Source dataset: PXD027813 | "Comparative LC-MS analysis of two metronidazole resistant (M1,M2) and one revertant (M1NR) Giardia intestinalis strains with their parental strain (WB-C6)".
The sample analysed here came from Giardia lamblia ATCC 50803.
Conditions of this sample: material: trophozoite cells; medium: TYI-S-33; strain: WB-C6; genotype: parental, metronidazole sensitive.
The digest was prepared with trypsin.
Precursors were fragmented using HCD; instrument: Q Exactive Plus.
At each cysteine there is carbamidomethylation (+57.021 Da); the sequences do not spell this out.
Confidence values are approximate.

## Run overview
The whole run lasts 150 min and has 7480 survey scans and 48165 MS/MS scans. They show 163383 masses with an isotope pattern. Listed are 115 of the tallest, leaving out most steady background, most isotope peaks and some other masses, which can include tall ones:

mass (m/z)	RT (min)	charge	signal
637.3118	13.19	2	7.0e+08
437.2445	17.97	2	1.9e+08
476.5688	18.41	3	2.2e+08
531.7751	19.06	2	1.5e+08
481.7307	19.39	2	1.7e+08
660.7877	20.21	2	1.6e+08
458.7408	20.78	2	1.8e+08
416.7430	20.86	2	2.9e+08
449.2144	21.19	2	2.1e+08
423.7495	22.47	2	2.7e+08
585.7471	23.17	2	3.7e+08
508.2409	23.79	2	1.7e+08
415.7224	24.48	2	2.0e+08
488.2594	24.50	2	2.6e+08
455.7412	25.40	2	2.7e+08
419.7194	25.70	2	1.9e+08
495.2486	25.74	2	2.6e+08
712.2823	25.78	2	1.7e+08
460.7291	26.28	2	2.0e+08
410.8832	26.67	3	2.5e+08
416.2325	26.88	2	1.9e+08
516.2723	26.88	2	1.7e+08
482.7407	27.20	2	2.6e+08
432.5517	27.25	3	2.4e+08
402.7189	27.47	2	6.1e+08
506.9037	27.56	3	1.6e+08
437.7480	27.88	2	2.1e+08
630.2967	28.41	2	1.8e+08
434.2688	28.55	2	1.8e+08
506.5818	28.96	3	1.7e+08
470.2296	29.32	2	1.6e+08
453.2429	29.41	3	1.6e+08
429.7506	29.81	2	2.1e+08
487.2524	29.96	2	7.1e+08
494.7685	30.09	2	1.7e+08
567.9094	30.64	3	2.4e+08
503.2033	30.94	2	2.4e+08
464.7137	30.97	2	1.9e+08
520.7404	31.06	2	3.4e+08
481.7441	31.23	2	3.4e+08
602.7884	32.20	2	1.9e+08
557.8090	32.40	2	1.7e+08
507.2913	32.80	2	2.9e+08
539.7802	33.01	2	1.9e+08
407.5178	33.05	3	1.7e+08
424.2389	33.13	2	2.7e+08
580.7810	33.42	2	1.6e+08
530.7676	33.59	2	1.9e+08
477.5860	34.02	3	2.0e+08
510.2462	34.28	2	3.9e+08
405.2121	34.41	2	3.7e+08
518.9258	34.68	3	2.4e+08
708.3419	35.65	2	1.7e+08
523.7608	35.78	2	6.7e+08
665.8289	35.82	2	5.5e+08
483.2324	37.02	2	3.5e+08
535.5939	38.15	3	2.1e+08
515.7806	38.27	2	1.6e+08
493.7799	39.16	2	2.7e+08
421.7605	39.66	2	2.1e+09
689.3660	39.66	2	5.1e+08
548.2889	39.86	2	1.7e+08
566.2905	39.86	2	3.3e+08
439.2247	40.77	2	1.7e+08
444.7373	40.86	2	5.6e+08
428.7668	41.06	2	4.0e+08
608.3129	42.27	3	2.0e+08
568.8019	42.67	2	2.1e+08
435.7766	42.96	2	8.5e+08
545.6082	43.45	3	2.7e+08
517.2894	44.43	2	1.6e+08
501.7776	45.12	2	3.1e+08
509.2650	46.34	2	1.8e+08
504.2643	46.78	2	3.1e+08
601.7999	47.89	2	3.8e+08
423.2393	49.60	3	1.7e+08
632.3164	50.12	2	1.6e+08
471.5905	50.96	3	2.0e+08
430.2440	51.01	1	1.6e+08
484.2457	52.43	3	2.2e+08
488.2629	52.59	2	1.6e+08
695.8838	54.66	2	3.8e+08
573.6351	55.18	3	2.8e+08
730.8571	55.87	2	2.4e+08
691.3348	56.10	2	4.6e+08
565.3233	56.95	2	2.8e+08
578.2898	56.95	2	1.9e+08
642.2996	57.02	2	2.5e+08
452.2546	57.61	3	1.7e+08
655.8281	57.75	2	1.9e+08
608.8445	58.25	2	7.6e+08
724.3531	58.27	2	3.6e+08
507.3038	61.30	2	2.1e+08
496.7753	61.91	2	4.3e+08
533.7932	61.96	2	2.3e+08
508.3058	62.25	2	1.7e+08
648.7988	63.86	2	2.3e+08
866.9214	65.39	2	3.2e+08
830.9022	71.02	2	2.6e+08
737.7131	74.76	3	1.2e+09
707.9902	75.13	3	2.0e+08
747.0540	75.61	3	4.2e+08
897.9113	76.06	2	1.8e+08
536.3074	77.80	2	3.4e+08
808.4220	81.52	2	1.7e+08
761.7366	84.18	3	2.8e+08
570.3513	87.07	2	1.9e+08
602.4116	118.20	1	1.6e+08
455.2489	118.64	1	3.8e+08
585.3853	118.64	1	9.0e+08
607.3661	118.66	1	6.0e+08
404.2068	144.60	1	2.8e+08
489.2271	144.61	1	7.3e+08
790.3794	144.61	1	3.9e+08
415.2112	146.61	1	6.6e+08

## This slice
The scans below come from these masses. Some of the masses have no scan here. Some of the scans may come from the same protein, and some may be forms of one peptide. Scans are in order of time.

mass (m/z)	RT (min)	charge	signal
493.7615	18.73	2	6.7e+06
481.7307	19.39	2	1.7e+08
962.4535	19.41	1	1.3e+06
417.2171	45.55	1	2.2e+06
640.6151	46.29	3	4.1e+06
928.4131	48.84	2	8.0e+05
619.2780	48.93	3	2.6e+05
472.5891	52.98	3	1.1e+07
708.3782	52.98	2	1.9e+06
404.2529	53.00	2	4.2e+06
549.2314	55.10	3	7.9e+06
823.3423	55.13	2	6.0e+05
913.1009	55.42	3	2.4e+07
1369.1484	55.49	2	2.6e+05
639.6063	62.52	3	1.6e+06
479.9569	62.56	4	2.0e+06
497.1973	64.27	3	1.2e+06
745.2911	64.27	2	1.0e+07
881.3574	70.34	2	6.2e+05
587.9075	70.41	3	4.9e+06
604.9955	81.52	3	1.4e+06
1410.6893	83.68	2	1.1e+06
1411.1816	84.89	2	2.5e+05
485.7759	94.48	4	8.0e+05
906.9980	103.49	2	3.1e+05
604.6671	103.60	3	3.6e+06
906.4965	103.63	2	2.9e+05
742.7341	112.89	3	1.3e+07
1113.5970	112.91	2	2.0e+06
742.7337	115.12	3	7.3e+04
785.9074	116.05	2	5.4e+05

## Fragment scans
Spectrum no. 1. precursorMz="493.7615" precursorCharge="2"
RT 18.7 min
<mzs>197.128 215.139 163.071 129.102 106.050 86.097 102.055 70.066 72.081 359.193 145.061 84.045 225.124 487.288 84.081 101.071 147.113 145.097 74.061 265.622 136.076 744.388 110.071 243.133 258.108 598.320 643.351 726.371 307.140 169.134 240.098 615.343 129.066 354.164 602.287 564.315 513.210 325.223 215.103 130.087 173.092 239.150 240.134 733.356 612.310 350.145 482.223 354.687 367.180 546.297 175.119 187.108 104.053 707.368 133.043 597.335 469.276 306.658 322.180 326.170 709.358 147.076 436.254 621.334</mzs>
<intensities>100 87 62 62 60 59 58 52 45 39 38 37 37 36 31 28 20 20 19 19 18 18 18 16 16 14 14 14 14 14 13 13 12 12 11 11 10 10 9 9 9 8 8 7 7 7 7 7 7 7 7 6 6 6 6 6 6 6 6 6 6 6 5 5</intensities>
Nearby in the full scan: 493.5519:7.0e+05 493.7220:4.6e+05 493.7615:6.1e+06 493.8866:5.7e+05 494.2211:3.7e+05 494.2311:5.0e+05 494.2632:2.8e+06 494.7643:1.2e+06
What each peak is: int(PV) at 197.128, a2+ at 215.139, y2+ at 163.071, y1+ at 106.050, L/I immonium at 86.097, a1+ at 102.055, P immonium at 70.066, V immonium at 72.081, y4+ at 359.193, y2-H2O+ at 145.061, E-H2O immonium at 84.045, b2-H2O+ at 225.124, y5+ at 487.288, K-NH3 immonium at 84.081, Q immonium at 101.071, y7+ at 744.388, b2+ at 243.133, int(EQ) at 258.108, y6-NH3+ at 598.320, y7-H2O+ at 726.371, int(PV-CO) at 169.134, int(EQ-H2O) at 240.098, y6+ at 615.343, b3-H2O+ at 354.164, int(KPV) at 325.223, b4-H2O+ at 482.223, b6-H2O+ at 707.368, y6-H2O+ at 597.335, y5-H2O+ at 469.276
Call: ELEQKPVGS (confident, 99%)

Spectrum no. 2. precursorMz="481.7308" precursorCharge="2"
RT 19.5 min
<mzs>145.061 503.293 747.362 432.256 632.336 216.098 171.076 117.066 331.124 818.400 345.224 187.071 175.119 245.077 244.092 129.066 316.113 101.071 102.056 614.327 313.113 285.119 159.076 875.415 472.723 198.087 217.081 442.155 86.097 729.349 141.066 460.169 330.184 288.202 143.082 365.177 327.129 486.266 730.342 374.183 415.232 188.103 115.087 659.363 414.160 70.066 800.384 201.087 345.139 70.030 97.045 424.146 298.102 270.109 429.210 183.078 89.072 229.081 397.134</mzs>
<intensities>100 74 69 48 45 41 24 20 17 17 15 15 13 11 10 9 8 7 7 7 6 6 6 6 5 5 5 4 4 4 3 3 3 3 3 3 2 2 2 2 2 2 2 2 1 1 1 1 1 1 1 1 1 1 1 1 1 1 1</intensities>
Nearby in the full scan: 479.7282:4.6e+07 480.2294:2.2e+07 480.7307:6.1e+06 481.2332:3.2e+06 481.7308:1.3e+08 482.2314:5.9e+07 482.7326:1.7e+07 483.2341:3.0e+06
What each peak is: b2+ at 145.061, y5+ at 503.293, y7+ at 747.362, y4+ at 432.256, y6+ at 632.336, b3+ at 216.098, a2+ at 117.066, b4+ at 331.124, y8+ at 818.400, y3+ at 345.224, int(AD) at 187.071, y1+ at 175.119, int(DE) at 245.077, int(GAD) at 244.092, int(GA) at 129.066, int(ADE) at 316.113, int(GA-CO) at 101.071, E immonium at 102.056, y6-H2O+ at 614.327, b4-H2O+ at 313.113, int(AS) at 159.076, y9+ at 875.415, precursor-H2O++ at 472.723, b3-H2O+ at 198.087, int(DE-CO) at 217.081, b5-H2O+ at 442.155, L/I immonium at 86.097, y7-H2O+ at 729.349, int(AS-H2O) at 141.066, b5+ at 460.169, y2+ at 288.202, y7-H2O++ at 365.177, y5-NH3+ at 486.266, y7-NH3+ at 730.342, y7++ at 374.183, y4-NH3+ at 415.232, a3+ at 188.103, y8-H2O+ at 800.384, int(EA) at 201.087, int(EASG) at 345.139, int(ADE-H2O) at 298.102, y9-H2O++ at 429.210, int(EA-H2O) at 183.078
Call: SGADEASGLR (confident, 99%)

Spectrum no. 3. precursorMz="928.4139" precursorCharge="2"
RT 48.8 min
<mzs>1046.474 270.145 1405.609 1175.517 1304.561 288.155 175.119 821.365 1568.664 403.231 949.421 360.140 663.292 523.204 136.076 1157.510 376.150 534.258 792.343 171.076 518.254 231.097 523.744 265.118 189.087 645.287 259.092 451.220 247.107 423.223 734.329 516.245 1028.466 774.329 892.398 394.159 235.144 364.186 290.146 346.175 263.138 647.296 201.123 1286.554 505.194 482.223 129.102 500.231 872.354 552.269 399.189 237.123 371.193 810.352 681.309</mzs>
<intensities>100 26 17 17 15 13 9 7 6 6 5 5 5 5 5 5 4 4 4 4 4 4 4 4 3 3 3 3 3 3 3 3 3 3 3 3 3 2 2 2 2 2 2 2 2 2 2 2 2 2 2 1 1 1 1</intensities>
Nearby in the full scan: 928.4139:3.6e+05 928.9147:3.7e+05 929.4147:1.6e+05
What each peak is: y10+ at 1046.474, b3-H2O+ at 270.145, y13+ at 1405.609, y11+ at 1175.517, y12+ at 1304.561, b3+ at 288.155, y1+ at 175.119, y7+ at 821.365, y14+ at 1568.664, y3+ at 403.231, y9+ at 949.421, int(TEE) at 360.140, b6-H2O+ at 663.292, int(YTEE) at 523.204, Y immonium at 136.076, y11-H2O+ at 1157.510, int(YTE-H2O) at 376.150, b5-H2O+ at 534.258, b7-H2O+ at 792.343, b2-H2O+ at 171.076, y4+ at 518.254, int(TE) at 231.097, y10++ at 523.744, int(YT) at 265.118, b2+ at 189.087, int(EE) at 259.092, b4+ at 451.220, int(YT-H2O) at 247.107, a4+ at 423.223, y6+ at 734.329, y10-H2O+ at 1028.466, y8+ at 892.398, int(YTE) at 394.159, int(VY-CO) at 235.144, int(TVY) at 364.186, y2+ at 290.146, int(TVY-H2O) at 346.175, int(VY) at 263.138, y5+ at 647.296, int(TV) at 201.123, y12-H2O+ at 1286.554, b5+ at 552.269, int(YT-CO) at 237.123, b7+ at 810.352, b6+ at 681.309
Call: STVYTEEPGASSEDLDR (confident, 99%)

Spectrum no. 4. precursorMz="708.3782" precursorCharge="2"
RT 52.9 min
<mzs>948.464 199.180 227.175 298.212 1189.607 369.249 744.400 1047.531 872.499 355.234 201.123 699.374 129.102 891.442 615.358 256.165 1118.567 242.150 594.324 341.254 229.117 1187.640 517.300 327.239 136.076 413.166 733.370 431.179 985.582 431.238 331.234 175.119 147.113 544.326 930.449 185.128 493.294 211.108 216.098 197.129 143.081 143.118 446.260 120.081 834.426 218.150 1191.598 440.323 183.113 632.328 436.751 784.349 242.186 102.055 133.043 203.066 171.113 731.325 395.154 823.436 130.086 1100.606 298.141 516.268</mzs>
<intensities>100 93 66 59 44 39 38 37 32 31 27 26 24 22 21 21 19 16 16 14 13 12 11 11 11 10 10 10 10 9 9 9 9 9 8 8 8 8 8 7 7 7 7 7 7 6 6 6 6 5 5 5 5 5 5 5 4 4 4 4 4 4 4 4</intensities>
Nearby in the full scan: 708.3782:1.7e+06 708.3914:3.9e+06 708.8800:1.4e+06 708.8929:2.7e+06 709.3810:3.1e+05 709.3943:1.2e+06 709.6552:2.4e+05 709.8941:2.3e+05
What each peak is: y7+ at 744.400, y8+ at 872.499, a2+ at 201.123, precursor-H2O++ at 699.374, y6+ at 615.358, int(ALA) at 256.165, y11++ at 594.324, b2+ at 229.117, y11+ at 1187.640, b4-H2O+ at 413.166, b4+ at 431.179, y9+ at 985.582, y4+ at 431.238, y1+ at 175.119, y5+ at 544.326, y9++ at 493.294, b2-H2O+ at 211.108, y8++ at 436.751, a1+ at 102.055, y10+ at 1100.606, b3-H2O+ at 298.141
Call: EVSDLKEALANAR (confident, 99%)
Apparently also in the isolation window: IIAAVGGTTDADLAK [z=2] - y1+ at 147.113, y2+ at 218.150, b2+ at 227.175, b3+ at 298.212, y3+ at 331.234, b4+ at 369.249, y4+ at 446.260, y5+ at 517.300, y6+ at 632.328, y7+ at 733.370, y8+ at 834.426, y9+ at 891.442, y10+ at 948.464, y11+ at 1047.531, y12+ at 1118.567, y13+ at 1189.607

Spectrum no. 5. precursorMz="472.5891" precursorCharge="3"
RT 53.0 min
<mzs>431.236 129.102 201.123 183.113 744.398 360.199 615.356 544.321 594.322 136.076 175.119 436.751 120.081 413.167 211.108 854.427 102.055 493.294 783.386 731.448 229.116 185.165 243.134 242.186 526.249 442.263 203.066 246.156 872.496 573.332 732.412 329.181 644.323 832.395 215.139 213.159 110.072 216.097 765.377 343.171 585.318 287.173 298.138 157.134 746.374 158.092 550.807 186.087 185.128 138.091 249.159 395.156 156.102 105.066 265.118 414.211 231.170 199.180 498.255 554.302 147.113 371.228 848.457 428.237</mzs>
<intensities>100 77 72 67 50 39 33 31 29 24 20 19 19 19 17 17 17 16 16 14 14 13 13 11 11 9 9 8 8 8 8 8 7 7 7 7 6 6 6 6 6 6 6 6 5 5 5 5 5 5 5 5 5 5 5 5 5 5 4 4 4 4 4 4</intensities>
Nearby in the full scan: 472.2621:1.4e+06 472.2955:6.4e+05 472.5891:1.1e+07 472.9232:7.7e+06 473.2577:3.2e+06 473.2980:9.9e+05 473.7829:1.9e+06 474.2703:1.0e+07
Same neutral mass as scan 4, in a different charge state and at about the same time. Recurring here: that scan's y4+, y5+, y6+, y7+, y8+, y8++, y9++ and y11++.
What each peak is: y4+ at 431.236, a2+ at 201.123, y7+ at 744.398, y3+ at 360.199, y6+ at 615.356, y5+ at 544.321, y11++ at 594.322, y1+ at 175.119, y8++ at 436.751, b4-H2O+ at 413.167, b2-H2O+ at 211.108, b8-H2O+ at 854.427, a1+ at 102.055, y9++ at 493.294, b7-H2O+ at 783.386, b2+ at 229.116, int(LK) at 242.186, b5-H2O+ at 526.249, int(LKEA) at 442.263, int(SD) at 203.066, y2+ at 246.156, y8+ at 872.496, int(KEA) at 329.181, y3-NH3+ at 343.171, y11-H2O++ at 585.318, b3-H2O+ at 298.138, int(AL-CO) at 157.134, y1-NH3+ at 158.092, y10++ at 550.807, int(AN) at 186.087, int(AL) at 185.128, y4-NH3+ at 414.211, int(LKE) at 371.228, y8-NH3++ at 428.237
Call: EVSDLKEALANAR (confident, 99%)

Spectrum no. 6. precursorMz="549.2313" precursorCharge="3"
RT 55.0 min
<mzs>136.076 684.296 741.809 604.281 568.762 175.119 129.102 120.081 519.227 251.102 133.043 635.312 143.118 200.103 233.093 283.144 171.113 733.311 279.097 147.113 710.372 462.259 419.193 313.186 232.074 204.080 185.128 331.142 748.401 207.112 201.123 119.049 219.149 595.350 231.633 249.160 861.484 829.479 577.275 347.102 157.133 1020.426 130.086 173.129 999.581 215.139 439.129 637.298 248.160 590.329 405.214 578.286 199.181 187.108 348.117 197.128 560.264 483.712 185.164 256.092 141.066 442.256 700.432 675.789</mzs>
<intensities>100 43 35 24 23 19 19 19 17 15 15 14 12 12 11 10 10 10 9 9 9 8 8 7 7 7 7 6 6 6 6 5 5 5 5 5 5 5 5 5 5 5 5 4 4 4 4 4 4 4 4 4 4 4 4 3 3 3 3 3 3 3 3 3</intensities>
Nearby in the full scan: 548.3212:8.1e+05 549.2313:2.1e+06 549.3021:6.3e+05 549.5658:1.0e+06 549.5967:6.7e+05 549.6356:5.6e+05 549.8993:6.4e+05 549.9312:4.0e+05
What each peak is: Y immonium at 136.076, y11++ at 684.296, y12++ at 741.809, y10++ at 604.281, y9++ at 568.762, y1+ at 175.119, y8++ at 519.227, a2+ at 251.102, C(cam) immonium at 133.043, int(AV-CO) at 143.118, int(AV) at 171.113, b2+ at 279.097, y3+ at 462.259, y6++ at 419.193, int(CA) at 232.074, int(CA-CO) at 204.080, int(CAV) at 331.142, y3++ at 231.633, int(DCA) at 347.102, y8-NH3+ at 1020.426, b3+ at 439.129, y4-NH3+ at 560.264, y7++ at 483.712, y11-NH3++ at 675.789
Call: YDCAVAEMEDMRR (confident, 99%)

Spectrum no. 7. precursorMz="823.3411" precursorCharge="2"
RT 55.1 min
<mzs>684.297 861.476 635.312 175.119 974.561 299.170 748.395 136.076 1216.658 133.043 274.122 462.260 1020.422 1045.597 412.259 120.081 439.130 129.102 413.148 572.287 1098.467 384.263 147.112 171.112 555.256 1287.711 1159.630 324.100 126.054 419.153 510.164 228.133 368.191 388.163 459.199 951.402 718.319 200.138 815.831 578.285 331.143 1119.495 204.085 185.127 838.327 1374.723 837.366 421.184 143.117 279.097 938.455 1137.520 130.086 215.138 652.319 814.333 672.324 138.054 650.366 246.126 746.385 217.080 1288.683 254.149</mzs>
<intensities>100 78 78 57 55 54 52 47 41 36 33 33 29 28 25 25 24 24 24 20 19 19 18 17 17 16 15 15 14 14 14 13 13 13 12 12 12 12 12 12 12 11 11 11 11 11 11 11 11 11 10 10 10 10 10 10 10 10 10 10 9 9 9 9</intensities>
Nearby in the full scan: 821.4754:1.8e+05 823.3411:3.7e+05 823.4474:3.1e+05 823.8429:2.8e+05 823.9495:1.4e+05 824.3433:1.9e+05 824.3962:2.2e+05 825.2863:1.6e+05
The same neutral mass as scan 6, in a different charge state and at about the same time. The peaks in common include that scan's b2+, b3+, y1+, y3+ and y11++.
What each peak is: y11++ at 684.297, y1+ at 175.119, Y immonium at 136.076, C(cam) immonium at 133.043, y3+ at 462.260, y8-NH3+ at 1020.422, b3+ at 439.130, b4+ at 510.164, int(CAV) at 331.143, y9-NH3+ at 1119.495, y6+ at 837.366, b2+ at 279.097, precursor-H2O++ at 814.333
Call: YDCAVAEMEDMRR (confident, 99%)
Apparently also in the isolation window: VATSAGNAILLGSSQTR [z=2] - b2+ at 171.112, y5+ at 578.285, y6+ at 635.312, y7+ at 748.395, y8+ at 861.476, y9+ at 974.561, y10+ at 1045.597, y12+ at 1216.658

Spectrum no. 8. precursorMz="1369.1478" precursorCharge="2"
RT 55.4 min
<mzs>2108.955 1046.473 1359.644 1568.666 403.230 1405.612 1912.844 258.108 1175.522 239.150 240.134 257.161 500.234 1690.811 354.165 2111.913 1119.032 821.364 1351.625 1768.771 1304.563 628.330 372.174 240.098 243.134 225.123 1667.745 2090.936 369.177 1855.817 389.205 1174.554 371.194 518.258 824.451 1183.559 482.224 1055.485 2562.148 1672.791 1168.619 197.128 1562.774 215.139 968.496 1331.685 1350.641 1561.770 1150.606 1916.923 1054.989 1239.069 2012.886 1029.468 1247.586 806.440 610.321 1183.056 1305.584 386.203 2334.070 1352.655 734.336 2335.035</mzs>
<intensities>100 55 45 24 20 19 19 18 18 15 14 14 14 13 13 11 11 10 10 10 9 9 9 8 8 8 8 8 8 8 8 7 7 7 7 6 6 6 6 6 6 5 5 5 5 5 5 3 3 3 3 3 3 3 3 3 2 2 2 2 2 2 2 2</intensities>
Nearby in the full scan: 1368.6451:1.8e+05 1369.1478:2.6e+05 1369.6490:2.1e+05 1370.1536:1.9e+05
What each peak is: y20+ at 2108.955, y10+ at 1046.473, precursor-H2O++ at 1359.644, y14+ at 1568.666, y3+ at 403.230, y13+ at 1405.612, y18+ at 1912.844, int(EQ) at 258.108, y11+ at 1175.522, int(QK) at 257.161, b4+ at 500.234, b15+ at 1690.811, b3-H2O+ at 354.165, y21++ at 1119.032, y7+ at 821.364, y16+ at 1768.771, y12+ at 1304.563, b5+ at 628.330, b3+ at 372.174, int(EQ-H2O) at 240.098, b2+ at 243.134, b2-H2O+ at 225.123, y15+ at 1667.745, y20-H2O+ at 2090.936, y17+ at 1855.817, y22-NH3++ at 1174.554, int(LEQ) at 371.194, y4+ at 518.258, b7+ at 824.451, y22++ iso1 at 1183.559, b4-H2O+ at 482.224, y20++ iso1 at 1055.485, b24+ at 2562.148, b15-H2O+ at 1672.791, b11+ at 1168.619, int(PV) at 197.128, b14+ iso1 at 1562.774, a2+ at 215.139, b9+ at 968.496, b12+ at 1331.685, b14+ at 1561.770, b11-H2O+ at 1150.606, y20++ at 1054.989, y23-NH3++ at 1239.069, y23++ at 1247.586, b7-H2O+ at 806.440, b5-H2O+ at 610.321, y22++ at 1183.056, y3-NH3+ at 386.203, b22+ at 2334.070, y6+ at 734.336
Call: ELEQKPVGSTVYTEEPGASSEDLDR selected as M+1 (confident, 99%)

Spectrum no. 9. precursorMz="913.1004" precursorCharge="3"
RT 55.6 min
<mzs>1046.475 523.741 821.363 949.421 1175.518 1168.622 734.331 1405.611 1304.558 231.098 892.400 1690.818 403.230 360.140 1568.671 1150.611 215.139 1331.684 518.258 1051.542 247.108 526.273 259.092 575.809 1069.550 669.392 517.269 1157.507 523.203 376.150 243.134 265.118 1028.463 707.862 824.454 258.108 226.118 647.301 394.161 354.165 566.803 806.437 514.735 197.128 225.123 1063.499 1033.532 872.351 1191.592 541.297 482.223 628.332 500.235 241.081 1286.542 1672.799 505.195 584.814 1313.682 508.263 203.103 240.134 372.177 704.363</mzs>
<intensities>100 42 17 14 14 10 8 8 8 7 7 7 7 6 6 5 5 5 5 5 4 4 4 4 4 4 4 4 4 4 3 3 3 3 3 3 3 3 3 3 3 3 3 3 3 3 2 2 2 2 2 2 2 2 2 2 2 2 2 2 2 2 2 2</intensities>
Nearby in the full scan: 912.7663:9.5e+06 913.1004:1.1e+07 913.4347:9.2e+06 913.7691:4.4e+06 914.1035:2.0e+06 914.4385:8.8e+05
What each peak is: y10+ at 1046.475, y10++ at 523.741, y7+ at 821.363, y9+ at 949.421, y11+ at 1175.518, b11+ at 1168.622, y6+ at 734.331, y13+ at 1405.611, y12+ at 1304.558, int(TE) at 231.098, y8+ at 892.400, b15+ at 1690.818, y3+ at 403.230, int(TEE) at 360.140, y14+ at 1568.671, b11-H2O+ at 1150.611, a2+ at 215.139, b12+ at 1331.684, y4+ at 518.258, b10-H2O+ at 1051.542, int(YT-H2O) at 247.108, b10-H2O++ at 526.273, int(EE) at 259.092, b11-H2O++ at 575.809, b10+ at 1069.550, y11-H2O+ at 1157.507, int(YTEE) at 523.203, int(YTE-H2O) at 376.150, b2+ at 243.134, int(YT) at 265.118, y10-H2O+ at 1028.463, b13-H2O++ at 707.862, b7+ at 824.454, int(EQ) at 258.108, int(PGA) at 226.118, y5+ at 647.301, int(YTE) at 394.161, b3-H2O+ at 354.165, b7-H2O+ at 806.437, y10-H2O++ at 514.735, int(PV) at 197.128, b2-H2O+ at 225.123, int(PVGSTV) at 541.297, b4-H2O+ at 482.223, b5+ at 628.332, b4+ at 500.235, int(EE-H2O) at 241.081, y12-H2O+ at 1286.542, b15-H2O+ at 1672.799, b11++ at 584.814, b12-H2O+ at 1313.682, int(TE-CO) at 203.103, b3+ at 372.177
Call: ELEQKPVGSTVYTEEPGASSEDLDR selected as M+1 (confident, 99%)

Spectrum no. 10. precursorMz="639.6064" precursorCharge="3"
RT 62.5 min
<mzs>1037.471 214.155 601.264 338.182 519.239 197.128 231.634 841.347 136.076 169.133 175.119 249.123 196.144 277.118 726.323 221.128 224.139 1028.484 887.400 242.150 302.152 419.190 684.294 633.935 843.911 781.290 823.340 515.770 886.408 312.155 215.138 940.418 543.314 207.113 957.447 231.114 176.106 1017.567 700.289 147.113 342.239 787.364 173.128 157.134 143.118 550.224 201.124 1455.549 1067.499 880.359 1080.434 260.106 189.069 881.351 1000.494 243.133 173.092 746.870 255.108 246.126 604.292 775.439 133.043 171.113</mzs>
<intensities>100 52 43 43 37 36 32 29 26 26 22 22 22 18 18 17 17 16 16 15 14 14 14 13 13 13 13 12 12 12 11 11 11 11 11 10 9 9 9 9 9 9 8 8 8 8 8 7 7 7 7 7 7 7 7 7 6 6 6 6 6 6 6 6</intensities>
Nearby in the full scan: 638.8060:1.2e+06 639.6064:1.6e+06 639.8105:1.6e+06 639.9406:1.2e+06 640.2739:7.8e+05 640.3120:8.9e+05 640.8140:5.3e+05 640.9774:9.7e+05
Relative to scan 6, the neutral mass is about 271.13 Da heavier. Shared peaks include scan 6's y1+, y3++, y6++ and y11++. Moved by the same mass: scan 6's b2+ to 550.224 (b4+ here).
What each peak is: y14+++ at 601.264, y3++ at 231.634, Y immonium at 136.076, y1+ at 175.119, int(AVA) at 242.150, y6++ at 419.190, y11++ at 684.294, precursor-NH3+++ at 633.935, b6+ at 781.290, y13++ at 823.340, b4+ at 550.224, b12+ at 1455.549, b7+ at 880.359, b9+ at 1080.434, b2-NH3+ at 255.108, C(cam) immonium at 133.043
Call: DRYDCAVAEMEDMRR (confident, 99%)

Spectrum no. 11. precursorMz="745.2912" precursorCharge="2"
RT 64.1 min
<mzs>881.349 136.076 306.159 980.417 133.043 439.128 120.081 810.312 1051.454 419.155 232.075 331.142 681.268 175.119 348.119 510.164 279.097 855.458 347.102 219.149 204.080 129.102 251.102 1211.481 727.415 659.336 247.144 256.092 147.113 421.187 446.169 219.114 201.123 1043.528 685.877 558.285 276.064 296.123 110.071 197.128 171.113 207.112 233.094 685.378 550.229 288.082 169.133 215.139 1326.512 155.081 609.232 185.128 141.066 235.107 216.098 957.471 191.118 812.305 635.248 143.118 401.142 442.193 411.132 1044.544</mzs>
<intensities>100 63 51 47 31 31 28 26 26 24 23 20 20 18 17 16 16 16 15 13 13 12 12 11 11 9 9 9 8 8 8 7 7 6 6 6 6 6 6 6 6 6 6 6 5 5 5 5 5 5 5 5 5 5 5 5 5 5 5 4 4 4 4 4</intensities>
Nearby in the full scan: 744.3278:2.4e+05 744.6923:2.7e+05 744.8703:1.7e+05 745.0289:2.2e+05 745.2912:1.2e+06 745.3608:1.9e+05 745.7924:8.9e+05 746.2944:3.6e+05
Compared with scan 7, this peptide measures about 156.10 Da lighter. Recurring here: that scan's b2+, b3+, b4+ and y1+. Moved by the same mass: scan 7's y3+ to 306.159 (y2+ here), y6+ to 681.268 (y5+ here).
What each peak is: y7+ at 881.349, Y immonium at 136.076, y2+ at 306.159, y8+ at 980.417, C(cam) immonium at 133.043, b3+ at 439.128, y6+ at 810.312, y9+ at 1051.454, int(CA) at 232.075, int(CAV) at 331.142, y5+ at 681.268, y1+ at 175.119, b4+ at 510.164, b2+ at 279.097, int(DCA) at 347.102, int(CA-CO) at 204.080, a2+ at 251.102, y10+ at 1211.481, y3+ at 421.187, int(DCAV) at 446.169, int(DC) at 276.064, int(AV) at 171.113, y4+ at 550.229, y11+ at 1326.512, b5+ at 609.232, int(AV-CO) at 143.118, a3+ at 411.132
Call: YDCAVAEMEDMR (confident, 99%)

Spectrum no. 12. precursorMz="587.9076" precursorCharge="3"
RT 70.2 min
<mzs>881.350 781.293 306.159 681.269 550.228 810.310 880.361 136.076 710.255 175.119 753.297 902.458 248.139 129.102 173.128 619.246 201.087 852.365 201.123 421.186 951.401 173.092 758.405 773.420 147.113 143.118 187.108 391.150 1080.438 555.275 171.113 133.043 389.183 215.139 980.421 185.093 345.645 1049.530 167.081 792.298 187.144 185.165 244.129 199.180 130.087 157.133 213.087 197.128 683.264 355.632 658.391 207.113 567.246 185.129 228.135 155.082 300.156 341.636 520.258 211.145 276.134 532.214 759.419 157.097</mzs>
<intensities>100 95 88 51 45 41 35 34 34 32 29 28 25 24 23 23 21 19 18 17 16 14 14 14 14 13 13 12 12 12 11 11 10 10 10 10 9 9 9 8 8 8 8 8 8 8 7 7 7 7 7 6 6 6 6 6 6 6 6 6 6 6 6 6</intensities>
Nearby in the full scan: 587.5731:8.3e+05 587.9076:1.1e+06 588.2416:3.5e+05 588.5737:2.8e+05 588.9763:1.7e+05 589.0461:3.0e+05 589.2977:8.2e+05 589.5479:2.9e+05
What each peak is: y7+ at 881.350, b6+ at 781.293, y2+ at 306.159, y5+ at 681.269, b4+ at 550.228, y6+ at 810.310, b7+ at 880.361, Y immonium at 136.076, b5+ at 710.255, y1+ at 175.119, a6+ at 753.297, int(AE) at 201.087, a7+ at 852.365, y3+ at 421.186, b8+ at 951.401, int(AE-CO) at 173.092, int(AV-CO) at 143.118, b6++ at 391.150, b9+ at 1080.438, int(AV) at 171.113, C(cam) immonium at 133.043, y8+ at 980.421, y6-H2O+ at 792.298, b5++ at 355.632, int(VAE) at 300.156, b4-H2O+ at 532.214
Call: DRYDCAVAEMEDMR selected as M+1 (confident, 99%)

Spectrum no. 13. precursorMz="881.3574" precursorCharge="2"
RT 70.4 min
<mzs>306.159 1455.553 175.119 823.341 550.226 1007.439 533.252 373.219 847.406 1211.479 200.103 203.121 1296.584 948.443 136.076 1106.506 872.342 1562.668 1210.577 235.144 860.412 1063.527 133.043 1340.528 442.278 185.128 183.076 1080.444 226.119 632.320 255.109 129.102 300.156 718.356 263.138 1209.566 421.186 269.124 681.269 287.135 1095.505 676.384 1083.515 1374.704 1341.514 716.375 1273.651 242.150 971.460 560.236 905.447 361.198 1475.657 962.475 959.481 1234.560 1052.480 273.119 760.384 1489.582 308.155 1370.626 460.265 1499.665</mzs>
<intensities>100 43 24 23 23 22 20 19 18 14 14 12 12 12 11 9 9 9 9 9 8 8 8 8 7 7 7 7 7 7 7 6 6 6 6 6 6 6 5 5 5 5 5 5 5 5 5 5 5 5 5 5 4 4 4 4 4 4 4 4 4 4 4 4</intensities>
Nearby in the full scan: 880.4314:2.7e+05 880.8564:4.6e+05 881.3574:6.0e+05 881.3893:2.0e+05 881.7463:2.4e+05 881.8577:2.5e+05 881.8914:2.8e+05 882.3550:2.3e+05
What each peak is: y2+ at 306.159, b12+ at 1455.553, y1+ at 175.119, y13++ at 823.341, b4+ at 550.226, b10+ at 1211.479, Y immonium at 136.076, precursor-NH3++ at 872.342, C(cam) immonium at 133.043, b11+ at 1340.528, b9+ at 1080.444, b2-NH3+ at 255.109, int(VAE) at 300.156, y3+ at 421.186, y5+ at 681.269, int(AVA) at 242.150, y12+ at 1489.582
Call: DRYDCAVAEMEDMR selected as M+1 (confident, 99%)

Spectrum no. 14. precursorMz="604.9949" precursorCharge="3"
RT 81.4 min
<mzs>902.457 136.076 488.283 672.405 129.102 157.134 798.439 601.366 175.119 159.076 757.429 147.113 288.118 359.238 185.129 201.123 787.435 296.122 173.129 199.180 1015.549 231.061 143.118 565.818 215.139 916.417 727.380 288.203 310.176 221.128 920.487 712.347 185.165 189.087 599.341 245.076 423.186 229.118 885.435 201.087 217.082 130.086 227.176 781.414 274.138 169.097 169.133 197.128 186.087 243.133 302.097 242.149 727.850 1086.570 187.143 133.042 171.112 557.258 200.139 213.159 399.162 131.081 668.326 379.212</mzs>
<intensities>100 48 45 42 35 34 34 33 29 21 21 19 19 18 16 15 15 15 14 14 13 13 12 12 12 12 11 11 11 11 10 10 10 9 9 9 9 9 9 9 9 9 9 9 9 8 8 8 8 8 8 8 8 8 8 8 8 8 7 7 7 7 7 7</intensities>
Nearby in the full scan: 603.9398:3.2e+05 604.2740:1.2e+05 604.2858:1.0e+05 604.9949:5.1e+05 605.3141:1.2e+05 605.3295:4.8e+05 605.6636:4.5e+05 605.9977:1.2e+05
What each peak is: y8+ at 902.457, y4+ at 488.283, y6+ at 672.405, b7+ at 798.439, y5+ at 601.366, y1+ at 175.119, y3+ at 359.238, y7+ at 787.435, y9+ at 1015.549, y2+ at 288.203, b5+ at 599.341, y8-NH3+ at 885.435, b7-NH3+ at 781.414, int(N[Deamidated]DA) at 302.097, y10+ at 1086.570
Call: LKDELQALN[Deamidated]DALEALR (confident, 98%)

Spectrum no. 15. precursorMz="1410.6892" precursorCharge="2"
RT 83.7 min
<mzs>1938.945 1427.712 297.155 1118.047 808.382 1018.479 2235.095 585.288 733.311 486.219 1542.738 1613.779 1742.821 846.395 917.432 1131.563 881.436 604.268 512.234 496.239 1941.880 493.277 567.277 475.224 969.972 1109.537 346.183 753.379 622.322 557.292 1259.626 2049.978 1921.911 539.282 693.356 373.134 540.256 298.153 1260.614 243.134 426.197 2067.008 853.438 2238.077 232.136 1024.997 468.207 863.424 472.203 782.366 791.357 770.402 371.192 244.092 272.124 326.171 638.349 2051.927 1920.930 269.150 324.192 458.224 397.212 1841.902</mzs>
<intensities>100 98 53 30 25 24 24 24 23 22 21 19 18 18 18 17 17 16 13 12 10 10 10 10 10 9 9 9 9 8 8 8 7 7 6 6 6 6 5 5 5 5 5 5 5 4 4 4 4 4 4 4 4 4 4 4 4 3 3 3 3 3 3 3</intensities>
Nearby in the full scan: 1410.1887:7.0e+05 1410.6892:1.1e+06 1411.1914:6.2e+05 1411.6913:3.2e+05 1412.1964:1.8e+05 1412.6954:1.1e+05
What each peak is: y18+ at 1938.945, y13+ at 1427.712, int(PAQ) at 297.155, y21++ at 1118.047, y9+ at 1018.479, y21+ at 2235.095, b6+ at 585.288, y6+ at 733.311, y14+ at 1542.738, y15+ at 1613.779, y16+ at 1742.821, y7+ at 846.395, y8+ at 917.432, y10+ at 1131.563, b9+ at 881.436, y5+ at 604.268, int(PVEAD) at 512.234, b5-H2O+ at 496.239, int(PAQPV) at 493.277, b6-H2O+ at 567.277, y4+ at 475.224, y18++ at 969.972, y21-NH3++ at 1109.537, y3+ at 346.183, b8+ at 753.379, int(PAQPVE) at 622.322, a6+ at 557.292, y11+ at 1259.626, y19-NH3+ at 2049.978, y18-NH3+ at 1921.911, int(EEN) at 373.134, b13-NH3+ at 1260.614, b2+ at 243.134, y19+ at 2067.008, a9+ at 853.438, y19-H2O++ at 1024.997, b9-H2O+ at 863.424, int(EN) at 244.092, int(VDG) at 272.124, int(PVE) at 326.171, y18-H2O+ at 1920.930, b3-H2O+ at 324.192, y17+ at 1841.902
Call: ELVDGAPAQPVEADPAQLTALEEENGR selected as M+1 (confident, 99%)

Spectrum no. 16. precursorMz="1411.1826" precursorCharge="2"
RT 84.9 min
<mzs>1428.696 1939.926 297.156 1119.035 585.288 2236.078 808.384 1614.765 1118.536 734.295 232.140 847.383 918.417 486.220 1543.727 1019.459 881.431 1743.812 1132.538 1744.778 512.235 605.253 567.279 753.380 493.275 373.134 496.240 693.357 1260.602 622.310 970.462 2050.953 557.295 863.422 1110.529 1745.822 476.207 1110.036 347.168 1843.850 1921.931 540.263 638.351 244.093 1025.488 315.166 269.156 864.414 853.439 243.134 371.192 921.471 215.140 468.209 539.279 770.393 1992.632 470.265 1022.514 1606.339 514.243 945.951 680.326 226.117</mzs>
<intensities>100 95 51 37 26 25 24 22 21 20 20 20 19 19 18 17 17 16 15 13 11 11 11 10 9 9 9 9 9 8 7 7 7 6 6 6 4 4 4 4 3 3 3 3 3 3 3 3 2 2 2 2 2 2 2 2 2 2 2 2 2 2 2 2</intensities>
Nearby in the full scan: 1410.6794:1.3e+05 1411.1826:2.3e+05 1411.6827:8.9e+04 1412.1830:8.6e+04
What each peak is: y13+ at 1428.696, y18+ at 1939.926, int(PAQ) at 297.156, y21++ iso1 at 1119.035, b6+ at 585.288, y21+ at 2236.078, y15+ at 1614.765, y21++ at 1118.536, y6+ at 734.295, y2+ at 232.140, y7+ at 847.383, y8+ at 918.417, y14+ at 1543.727, y9+ at 1019.459, b9+ at 881.431, y16+ at 1743.812, y10+ at 1132.538, int(PVEAD) at 512.235, y5+ at 605.253, b6-H2O+ at 567.279, b8+ at 753.380, int(PAQPV) at 493.275, b5-H2O+ at 496.240, y11+ at 1260.602, y18++ at 970.462, y19-NH3+ at 2050.953, a6+ at 557.295, b9-H2O+ at 863.422, y21-NH3++ iso1 at 1110.529, y4+ at 476.207, y21-NH3++ at 1110.036, y3+ at 347.168, y18-H2O+ at 1921.931, int(DGA) at 244.093, y19-H2O++ at 1025.488, b9-NH3+ at 864.414, a9+ at 853.439, b2+ at 243.134, a2+ at 215.140, b5+ at 514.243, int(QP) at 226.117
Call: ELVDGAPAQPVEADPAQLTALEEEN[Deamidated]GR selected as M+1 (leaning, 70%)

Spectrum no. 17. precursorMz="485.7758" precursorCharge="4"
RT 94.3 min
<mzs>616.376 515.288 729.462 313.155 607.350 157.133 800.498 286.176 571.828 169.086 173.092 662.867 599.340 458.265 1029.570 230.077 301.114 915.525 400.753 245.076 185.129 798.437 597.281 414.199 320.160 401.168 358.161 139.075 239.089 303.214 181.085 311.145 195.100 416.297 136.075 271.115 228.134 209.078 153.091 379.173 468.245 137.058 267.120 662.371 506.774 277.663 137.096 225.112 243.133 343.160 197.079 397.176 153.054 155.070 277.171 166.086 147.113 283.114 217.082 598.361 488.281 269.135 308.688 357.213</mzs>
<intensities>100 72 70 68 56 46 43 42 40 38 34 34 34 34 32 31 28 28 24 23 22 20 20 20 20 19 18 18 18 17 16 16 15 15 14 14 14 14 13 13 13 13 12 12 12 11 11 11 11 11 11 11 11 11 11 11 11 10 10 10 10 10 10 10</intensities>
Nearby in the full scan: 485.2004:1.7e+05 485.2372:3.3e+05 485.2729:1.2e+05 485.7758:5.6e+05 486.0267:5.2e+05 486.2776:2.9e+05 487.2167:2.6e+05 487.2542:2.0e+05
Relative to scan 14, this peptide measures about 127.11 Da heavier. Shared peaks include that scan's b5+ and b7+. Moved by the same mass: scan 14's y8+ to 1029.570 (y9+ here).
What each peak is: y5+ at 616.376, y9++ at 515.288, y6+ at 729.462, y11++ at 607.350, int(AL-CO) at 157.133, y7+ at 800.498, y10++ at 571.828, b5+ at 599.340, y8++ at 458.265, y9+ at 1029.570, int(ND) at 230.077, int(NDA) at 301.114, y8+ at 915.525, y7++ at 400.753, int(DE) at 245.076, int(AL) at 185.129, b7+ at 798.437, int(ALND) at 414.199, int(DEL) at 358.161, y2+ at 303.214, y3+ at 416.297, int(LN) at 228.134, b4-H2O+ at 468.245, y12-H2O++ at 662.371, y9-NH3++ at 506.774, int(EL) at 243.133, int(LND) at 343.160, y1+ at 147.113, int(DE-CO) at 217.082, y5-H2O+ at 598.361, b3+ at 357.213
Call: LKDELQALNDALEALRK (confident, 99%)

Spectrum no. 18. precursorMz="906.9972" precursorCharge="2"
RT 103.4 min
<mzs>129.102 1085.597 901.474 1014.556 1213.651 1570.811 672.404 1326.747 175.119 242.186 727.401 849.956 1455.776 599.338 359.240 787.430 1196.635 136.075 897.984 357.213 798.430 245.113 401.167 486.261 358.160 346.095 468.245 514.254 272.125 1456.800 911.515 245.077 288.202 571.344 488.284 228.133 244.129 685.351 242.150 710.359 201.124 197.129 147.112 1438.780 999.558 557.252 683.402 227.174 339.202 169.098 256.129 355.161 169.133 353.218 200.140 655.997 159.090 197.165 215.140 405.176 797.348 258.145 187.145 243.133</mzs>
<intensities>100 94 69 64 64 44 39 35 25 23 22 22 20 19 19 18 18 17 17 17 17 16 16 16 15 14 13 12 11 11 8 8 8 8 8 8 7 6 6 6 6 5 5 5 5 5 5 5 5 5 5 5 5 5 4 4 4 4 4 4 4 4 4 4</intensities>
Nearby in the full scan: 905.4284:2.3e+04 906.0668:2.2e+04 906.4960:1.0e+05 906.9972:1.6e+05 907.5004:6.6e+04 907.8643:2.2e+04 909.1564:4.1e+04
What each peak is: y10+ at 1085.597, y8+ at 901.474, y9+ at 1014.556, y11+ at 1213.651, y14+ at 1570.811, y6+ at 672.404, y12+ at 1326.747, y1+ at 175.119, b2+ at 242.186, b6+ at 727.401, y15++ at 849.956, y13+ at 1455.776, b5+ at 599.338, y3+ at 359.240, y7+ at 787.430, y11-NH3+ at 1196.635, precursor-NH3++ at 897.984, b3+ at 357.213, b7+ at 798.430, b4+ at 486.261, int(DEL) at 358.160, b4-H2O+ at 468.245, b8+ at 911.515, int(DE) at 245.077, y2+ at 288.202, a5+ at 571.344, y4+ at 488.284, int(LN) at 228.133, int(KD) at 244.129, int(LQ) at 242.150, b3-H2O+ at 339.202, int(LN-CO) at 200.140, int(EL-CO) at 215.140, int(EL) at 243.133
Call: LKDELQALNDALEALR selected as M+1 (confident, 99%)

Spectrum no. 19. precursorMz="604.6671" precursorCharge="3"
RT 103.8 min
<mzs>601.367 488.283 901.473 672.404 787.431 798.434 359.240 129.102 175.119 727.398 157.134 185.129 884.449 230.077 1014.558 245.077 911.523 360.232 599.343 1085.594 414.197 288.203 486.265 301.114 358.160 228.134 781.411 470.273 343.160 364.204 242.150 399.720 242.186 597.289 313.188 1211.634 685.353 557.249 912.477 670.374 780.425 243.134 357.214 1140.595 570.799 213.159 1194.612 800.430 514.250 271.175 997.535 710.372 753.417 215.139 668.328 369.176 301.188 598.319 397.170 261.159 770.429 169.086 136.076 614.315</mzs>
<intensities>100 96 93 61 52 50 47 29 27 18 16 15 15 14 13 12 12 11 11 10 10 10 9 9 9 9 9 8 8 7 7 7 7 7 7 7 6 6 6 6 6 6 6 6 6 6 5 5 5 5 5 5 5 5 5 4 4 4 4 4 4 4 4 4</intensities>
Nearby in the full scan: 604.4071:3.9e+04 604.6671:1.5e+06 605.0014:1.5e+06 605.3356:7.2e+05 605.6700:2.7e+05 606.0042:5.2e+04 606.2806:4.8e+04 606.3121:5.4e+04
Relative to scan 14, the neutral mass is about 0.98 Da lighter. Recurring here: that scan's b7+, y1+, y2+, y3+, y4+, y5+, y6+ and y7+. Moved by the same mass: scan 14's y8+ to 901.473, y9+ to 1014.558, y10+ to 1085.594.
What each peak is: y5+ at 601.367, y4+ at 488.283, y8+ at 901.473, y6+ at 672.404, y7+ at 787.431, b7+ at 798.434, y3+ at 359.240, y1+ at 175.119, b6+ at 727.398, int(AL-CO) at 157.134, int(AL) at 185.129, y8-NH3+ at 884.449, int(ND) at 230.077, y9+ at 1014.558, int(DE) at 245.077, b8+ at 911.523, b5+ at 599.343, y10+ at 1085.594, int(ALND) at 414.197, y2+ at 288.203, int(NDA) at 301.114, int(DEL) at 358.160, int(LN) at 228.134, b7-NH3+ at 781.411, y4-H2O+ at 470.273, int(LND) at 343.160, b6++ at 364.204, int(LQ) at 242.150, b7++ at 399.720, b2+ at 242.186, int(LQA) at 313.188, b11+ at 1211.634, b7-H2O+ at 780.425, int(EL) at 243.134, b3+ at 357.214, b10+ at 1140.595, b10++ at 570.799, y2-NH3+ at 271.175, y9-NH3+ at 997.535, b6-NH3+ at 710.372, int(EL-CO) at 215.139, y5++ at 301.188
Call: LKDELQALNDALEALR (confident, 98%)

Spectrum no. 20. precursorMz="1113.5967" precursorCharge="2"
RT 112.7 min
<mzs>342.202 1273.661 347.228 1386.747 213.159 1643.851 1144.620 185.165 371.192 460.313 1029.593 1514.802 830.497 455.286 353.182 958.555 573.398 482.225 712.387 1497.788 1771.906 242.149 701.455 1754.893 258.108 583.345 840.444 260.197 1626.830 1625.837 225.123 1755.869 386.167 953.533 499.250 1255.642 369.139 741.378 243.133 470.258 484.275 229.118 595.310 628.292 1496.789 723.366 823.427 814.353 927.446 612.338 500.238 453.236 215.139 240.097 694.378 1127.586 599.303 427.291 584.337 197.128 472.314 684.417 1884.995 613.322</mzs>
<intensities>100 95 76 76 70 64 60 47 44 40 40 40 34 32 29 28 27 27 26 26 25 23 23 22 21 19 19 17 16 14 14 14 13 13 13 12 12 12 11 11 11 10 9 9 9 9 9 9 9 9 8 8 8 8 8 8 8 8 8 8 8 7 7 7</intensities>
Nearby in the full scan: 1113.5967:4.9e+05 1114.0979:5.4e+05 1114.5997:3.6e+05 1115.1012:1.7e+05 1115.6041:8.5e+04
What each peak is: b3+ at 342.202, y11+ at 1273.661, y3+ at 347.228, y12+ at 1386.747, b2+ at 213.159, y14+ at 1643.851, y10+ at 1144.620, a2+ at 185.165, int(ELQ) at 371.192, y4+ at 460.313, y9+ at 1029.593, y13+ at 1514.802, y7+ at 830.497, b4+ at 455.286, int(ELQ-H2O) at 353.182, y8+ at 958.555, y5+ at 573.398, b6+ at 712.387, y13-NH3+ at 1497.788, y15+ at 1771.906, int(LQ) at 242.149, y6+ at 701.455, y15-NH3+ at 1754.893, int(QE) at 258.108, b5+ at 583.345, b7+ at 840.444, y2+ at 260.197, y14-NH3+ at 1626.830, y14-H2O+ at 1625.837, int(EL-H2O) at 225.123, int(QEQ) at 386.167, b8+ at 953.533, int(LQEQ) at 499.250, y11-H2O+ at 1255.642, int(EL) at 243.133, int(VELQ) at 470.258, int(EQLL) at 484.275, int(VE) at 229.118, y13-H2O+ at 1496.789, b7-NH3+ at 823.427, int(ELQE) at 500.238, int(EL-CO) at 215.139, int(QE-H2O) at 240.097, b6-H2O+ at 694.378, y10-NH3+ at 1127.586, a4+ at 427.291, y16+ at 1884.995
Call: LVELQEQLEDAQEQLLSLK (confident, 99%)

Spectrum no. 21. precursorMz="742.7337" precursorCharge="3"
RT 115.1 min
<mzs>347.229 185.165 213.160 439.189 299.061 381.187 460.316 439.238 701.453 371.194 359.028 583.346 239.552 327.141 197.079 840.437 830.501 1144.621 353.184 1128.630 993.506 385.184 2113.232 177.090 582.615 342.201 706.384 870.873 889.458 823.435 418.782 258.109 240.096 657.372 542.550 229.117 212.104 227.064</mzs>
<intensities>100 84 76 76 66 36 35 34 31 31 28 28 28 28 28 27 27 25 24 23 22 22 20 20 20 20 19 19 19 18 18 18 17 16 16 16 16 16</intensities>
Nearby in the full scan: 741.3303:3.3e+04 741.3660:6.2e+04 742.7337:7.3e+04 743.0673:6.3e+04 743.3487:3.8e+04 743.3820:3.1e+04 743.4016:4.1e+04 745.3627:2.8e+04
The same neutral mass as scan 20, in a different charge state, but 2 min later. Shared peaks include that scan's b3+, b5+, b7+, y3+, y4+, y6+, y7+ and y10+.
What each peak is: y3+ at 347.229, a2+ at 185.165, b2+ at 213.160, y4+ at 460.316, y6+ at 701.453, int(ELQ) at 371.194, b5+ at 583.346, b7+ at 840.437, y7+ at 830.501, y10+ at 1144.621, int(ELQ-H2O) at 353.184, b3+ at 342.201, int(QE) at 258.109, int(QE-H2O) at 240.096, int(VE) at 229.117
Call: LVELQEQLEDAQEQLLSLK (confident, 99%)

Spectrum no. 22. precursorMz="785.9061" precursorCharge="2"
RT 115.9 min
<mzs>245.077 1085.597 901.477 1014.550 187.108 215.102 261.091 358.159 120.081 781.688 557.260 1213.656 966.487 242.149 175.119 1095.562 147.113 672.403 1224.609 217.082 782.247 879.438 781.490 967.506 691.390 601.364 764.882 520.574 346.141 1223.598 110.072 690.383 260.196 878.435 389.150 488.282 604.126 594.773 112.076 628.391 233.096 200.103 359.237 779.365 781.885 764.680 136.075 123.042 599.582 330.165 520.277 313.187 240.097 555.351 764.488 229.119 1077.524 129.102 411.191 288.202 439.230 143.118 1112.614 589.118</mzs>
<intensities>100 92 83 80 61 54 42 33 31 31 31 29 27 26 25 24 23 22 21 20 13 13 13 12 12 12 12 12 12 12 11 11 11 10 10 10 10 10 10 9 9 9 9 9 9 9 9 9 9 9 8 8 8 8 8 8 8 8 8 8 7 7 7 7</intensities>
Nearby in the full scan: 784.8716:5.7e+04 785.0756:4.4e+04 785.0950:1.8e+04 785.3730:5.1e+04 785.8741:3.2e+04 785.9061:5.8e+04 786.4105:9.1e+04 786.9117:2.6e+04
Relative to scan 19, this peptide measures about 241.18 Da lighter. Shared peaks include scan 19's y2+, y3+, y4+, y5+, y6+, y8+, y9+ and y10+. Moved by the same mass: scan 19's b5+ to 358.159 (b3+ here), b7+ to 557.260 (b5+ here).
What each peak is: b2+ at 245.077, y10+ at 1085.597, y8+ at 901.477, y9+ at 1014.550, b3+ at 358.159, b5+ at 557.260, y11+ at 1213.656, int(LQ) at 242.149, y1+ at 175.119, y6+ at 672.403, a2+ at 217.082, y5+ at 601.364, y4+ at 488.282, int(QA) at 200.103, y3+ at 359.237, a3+ at 330.165, int(LQA) at 313.187, y2+ at 288.202
Call: DELQALNDALEALR (confident, 99%)

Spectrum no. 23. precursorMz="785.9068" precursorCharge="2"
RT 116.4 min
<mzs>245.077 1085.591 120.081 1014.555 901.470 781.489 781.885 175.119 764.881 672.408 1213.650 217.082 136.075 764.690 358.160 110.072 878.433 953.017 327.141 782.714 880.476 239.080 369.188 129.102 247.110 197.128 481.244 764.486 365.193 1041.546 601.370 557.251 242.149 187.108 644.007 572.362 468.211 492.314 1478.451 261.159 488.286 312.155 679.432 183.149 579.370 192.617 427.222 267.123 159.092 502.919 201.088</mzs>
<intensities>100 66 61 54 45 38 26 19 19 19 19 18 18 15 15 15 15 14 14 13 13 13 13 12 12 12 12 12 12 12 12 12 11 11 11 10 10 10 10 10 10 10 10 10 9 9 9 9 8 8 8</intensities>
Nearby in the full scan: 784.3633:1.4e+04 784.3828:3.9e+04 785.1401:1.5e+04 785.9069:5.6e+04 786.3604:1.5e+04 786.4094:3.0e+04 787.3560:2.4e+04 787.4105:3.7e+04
Same precursor as scan 22. Recurring here: that scan's y1+, y4+, y5+, y6+, y8+, y9+, y10+ and y11+.
What each peak is: b2+ at 245.077, y10+ at 1085.591, y9+ at 1014.555, y8+ at 901.470, y1+ at 175.119, y6+ at 672.408, y11+ at 1213.650, a2+ at 217.082, b3+ at 358.160, y5+ at 601.370, b5+ at 557.251, int(LQ) at 242.149, b4-H2O+ at 468.211, y4+ at 488.286, int(EA) at 201.088
Call: DELQALNDALEALR (confident, 99%)

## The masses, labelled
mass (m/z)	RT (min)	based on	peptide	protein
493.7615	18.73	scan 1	ELEQKPVGS	Axoneme-associated protein GASP-180 (A0A644EY22)
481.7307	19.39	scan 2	SGADEASGLR	Axoneme-associated protein GASP-180 (A0A644EY22)
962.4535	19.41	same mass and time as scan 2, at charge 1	SGADEASGLR	Axoneme-associated protein GASP-180 (A0A644EY22)
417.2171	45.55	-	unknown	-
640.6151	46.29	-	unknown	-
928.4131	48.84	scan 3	STVYTEEPGASSEDLDR	Axoneme-associated protein GASP-180 (A0A644EY22)
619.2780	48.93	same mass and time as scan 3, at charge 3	STVYTEEPGASSEDLDR	Axoneme-associated protein GASP-180 (A0A644EY22)
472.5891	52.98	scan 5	EVSDLKEALANAR	Axoneme-associated protein GASP-180 (A0A644EY22)
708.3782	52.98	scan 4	EVSDLKEALANAR	Axoneme-associated protein GASP-180 (A0A644EY22)
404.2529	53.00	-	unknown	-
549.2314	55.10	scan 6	YDCAVAEMEDMRR	Axoneme-associated protein GASP-180 (A0A644EY22)
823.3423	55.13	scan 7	YDCAVAEMEDMRR	Axoneme-associated protein GASP-180 (A0A644EY22)
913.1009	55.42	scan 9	ELEQKPVGSTVYTEEPGASSEDLDR selected as M+1	Axoneme-associated protein GASP-180 (A0A644EY22)
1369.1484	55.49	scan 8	ELEQKPVGSTVYTEEPGASSEDLDR selected as M+1	Axoneme-associated protein GASP-180 (A0A644EY22)
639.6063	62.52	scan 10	DRYDCAVAEMEDMRR	Axoneme-associated protein GASP-180 (A0A644EY22)
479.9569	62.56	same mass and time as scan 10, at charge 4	DRYDCAVAEMEDMRR	Axoneme-associated protein GASP-180 (A0A644EY22)
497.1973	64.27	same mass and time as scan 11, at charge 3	YDCAVAEMEDMR	Axoneme-associated protein GASP-180 (A0A644EY22)
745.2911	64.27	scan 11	YDCAVAEMEDMR	Axoneme-associated protein GASP-180 (A0A644EY22)
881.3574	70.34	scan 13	DRYDCAVAEMEDMR selected as M+1	Axoneme-associated protein GASP-180 (A0A644EY22)
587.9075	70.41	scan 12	DRYDCAVAEMEDMR selected as M+1	Axoneme-associated protein GASP-180 (A0A644EY22)
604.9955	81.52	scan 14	LKDELQALN[Deamidated]DALEALR	Axoneme-associated protein GASP-180 (A0A644EY22)
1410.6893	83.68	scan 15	ELVDGAPAQPVEADPAQLTALEEENGR selected as M+1	Axoneme-associated protein GASP-180 (A0A644EY22)
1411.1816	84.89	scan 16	ELVDGAPAQPVEADPAQLTALEEEN[Deamidated]GR selected as M+1 (uncertain)	Axoneme-associated protein GASP-180 (A0A644EY22), if the peptide is right
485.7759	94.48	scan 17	LKDELQALNDALEALRK	Axoneme-associated protein GASP-180 (A0A644EY22)
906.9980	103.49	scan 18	LKDELQALNDALEALR selected as M+1	Axoneme-associated protein GASP-180 (A0A644EY22)
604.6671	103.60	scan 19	LKDELQALNDALEALR	Axoneme-associated protein GASP-180 (A0A644EY22)
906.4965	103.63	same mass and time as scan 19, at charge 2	LKDELQALNDALEALR	Axoneme-associated protein GASP-180 (A0A644EY22)
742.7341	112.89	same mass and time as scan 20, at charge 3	LVELQEQLEDAQEQLLSLK	Axoneme-associated protein GASP-180 (A0A644EY22)
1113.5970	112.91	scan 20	LVELQEQLEDAQEQLLSLK	Axoneme-associated protein GASP-180 (A0A644EY22)
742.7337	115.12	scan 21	LVELQEQLEDAQEQLLSLK	Axoneme-associated protein GASP-180 (A0A644EY22)
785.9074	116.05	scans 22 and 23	DELQALNDALEALR	Axoneme-associated protein GASP-180 (A0A644EY22)

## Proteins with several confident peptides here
- Scans 1, 2, 3, 4, 5, 6, 7, 8, 9, 10, 11, 12, 13, 14, 15, 17, 18, 19, 20, 21, 22 and 23: 14 peptides of Axoneme-associated protein GASP-180 (GL50803_0061565, A0A644EY22). These scans cover residues 656-709, 718-730 and 741-799 of its 1627 residues. Scan 16 may belong here too.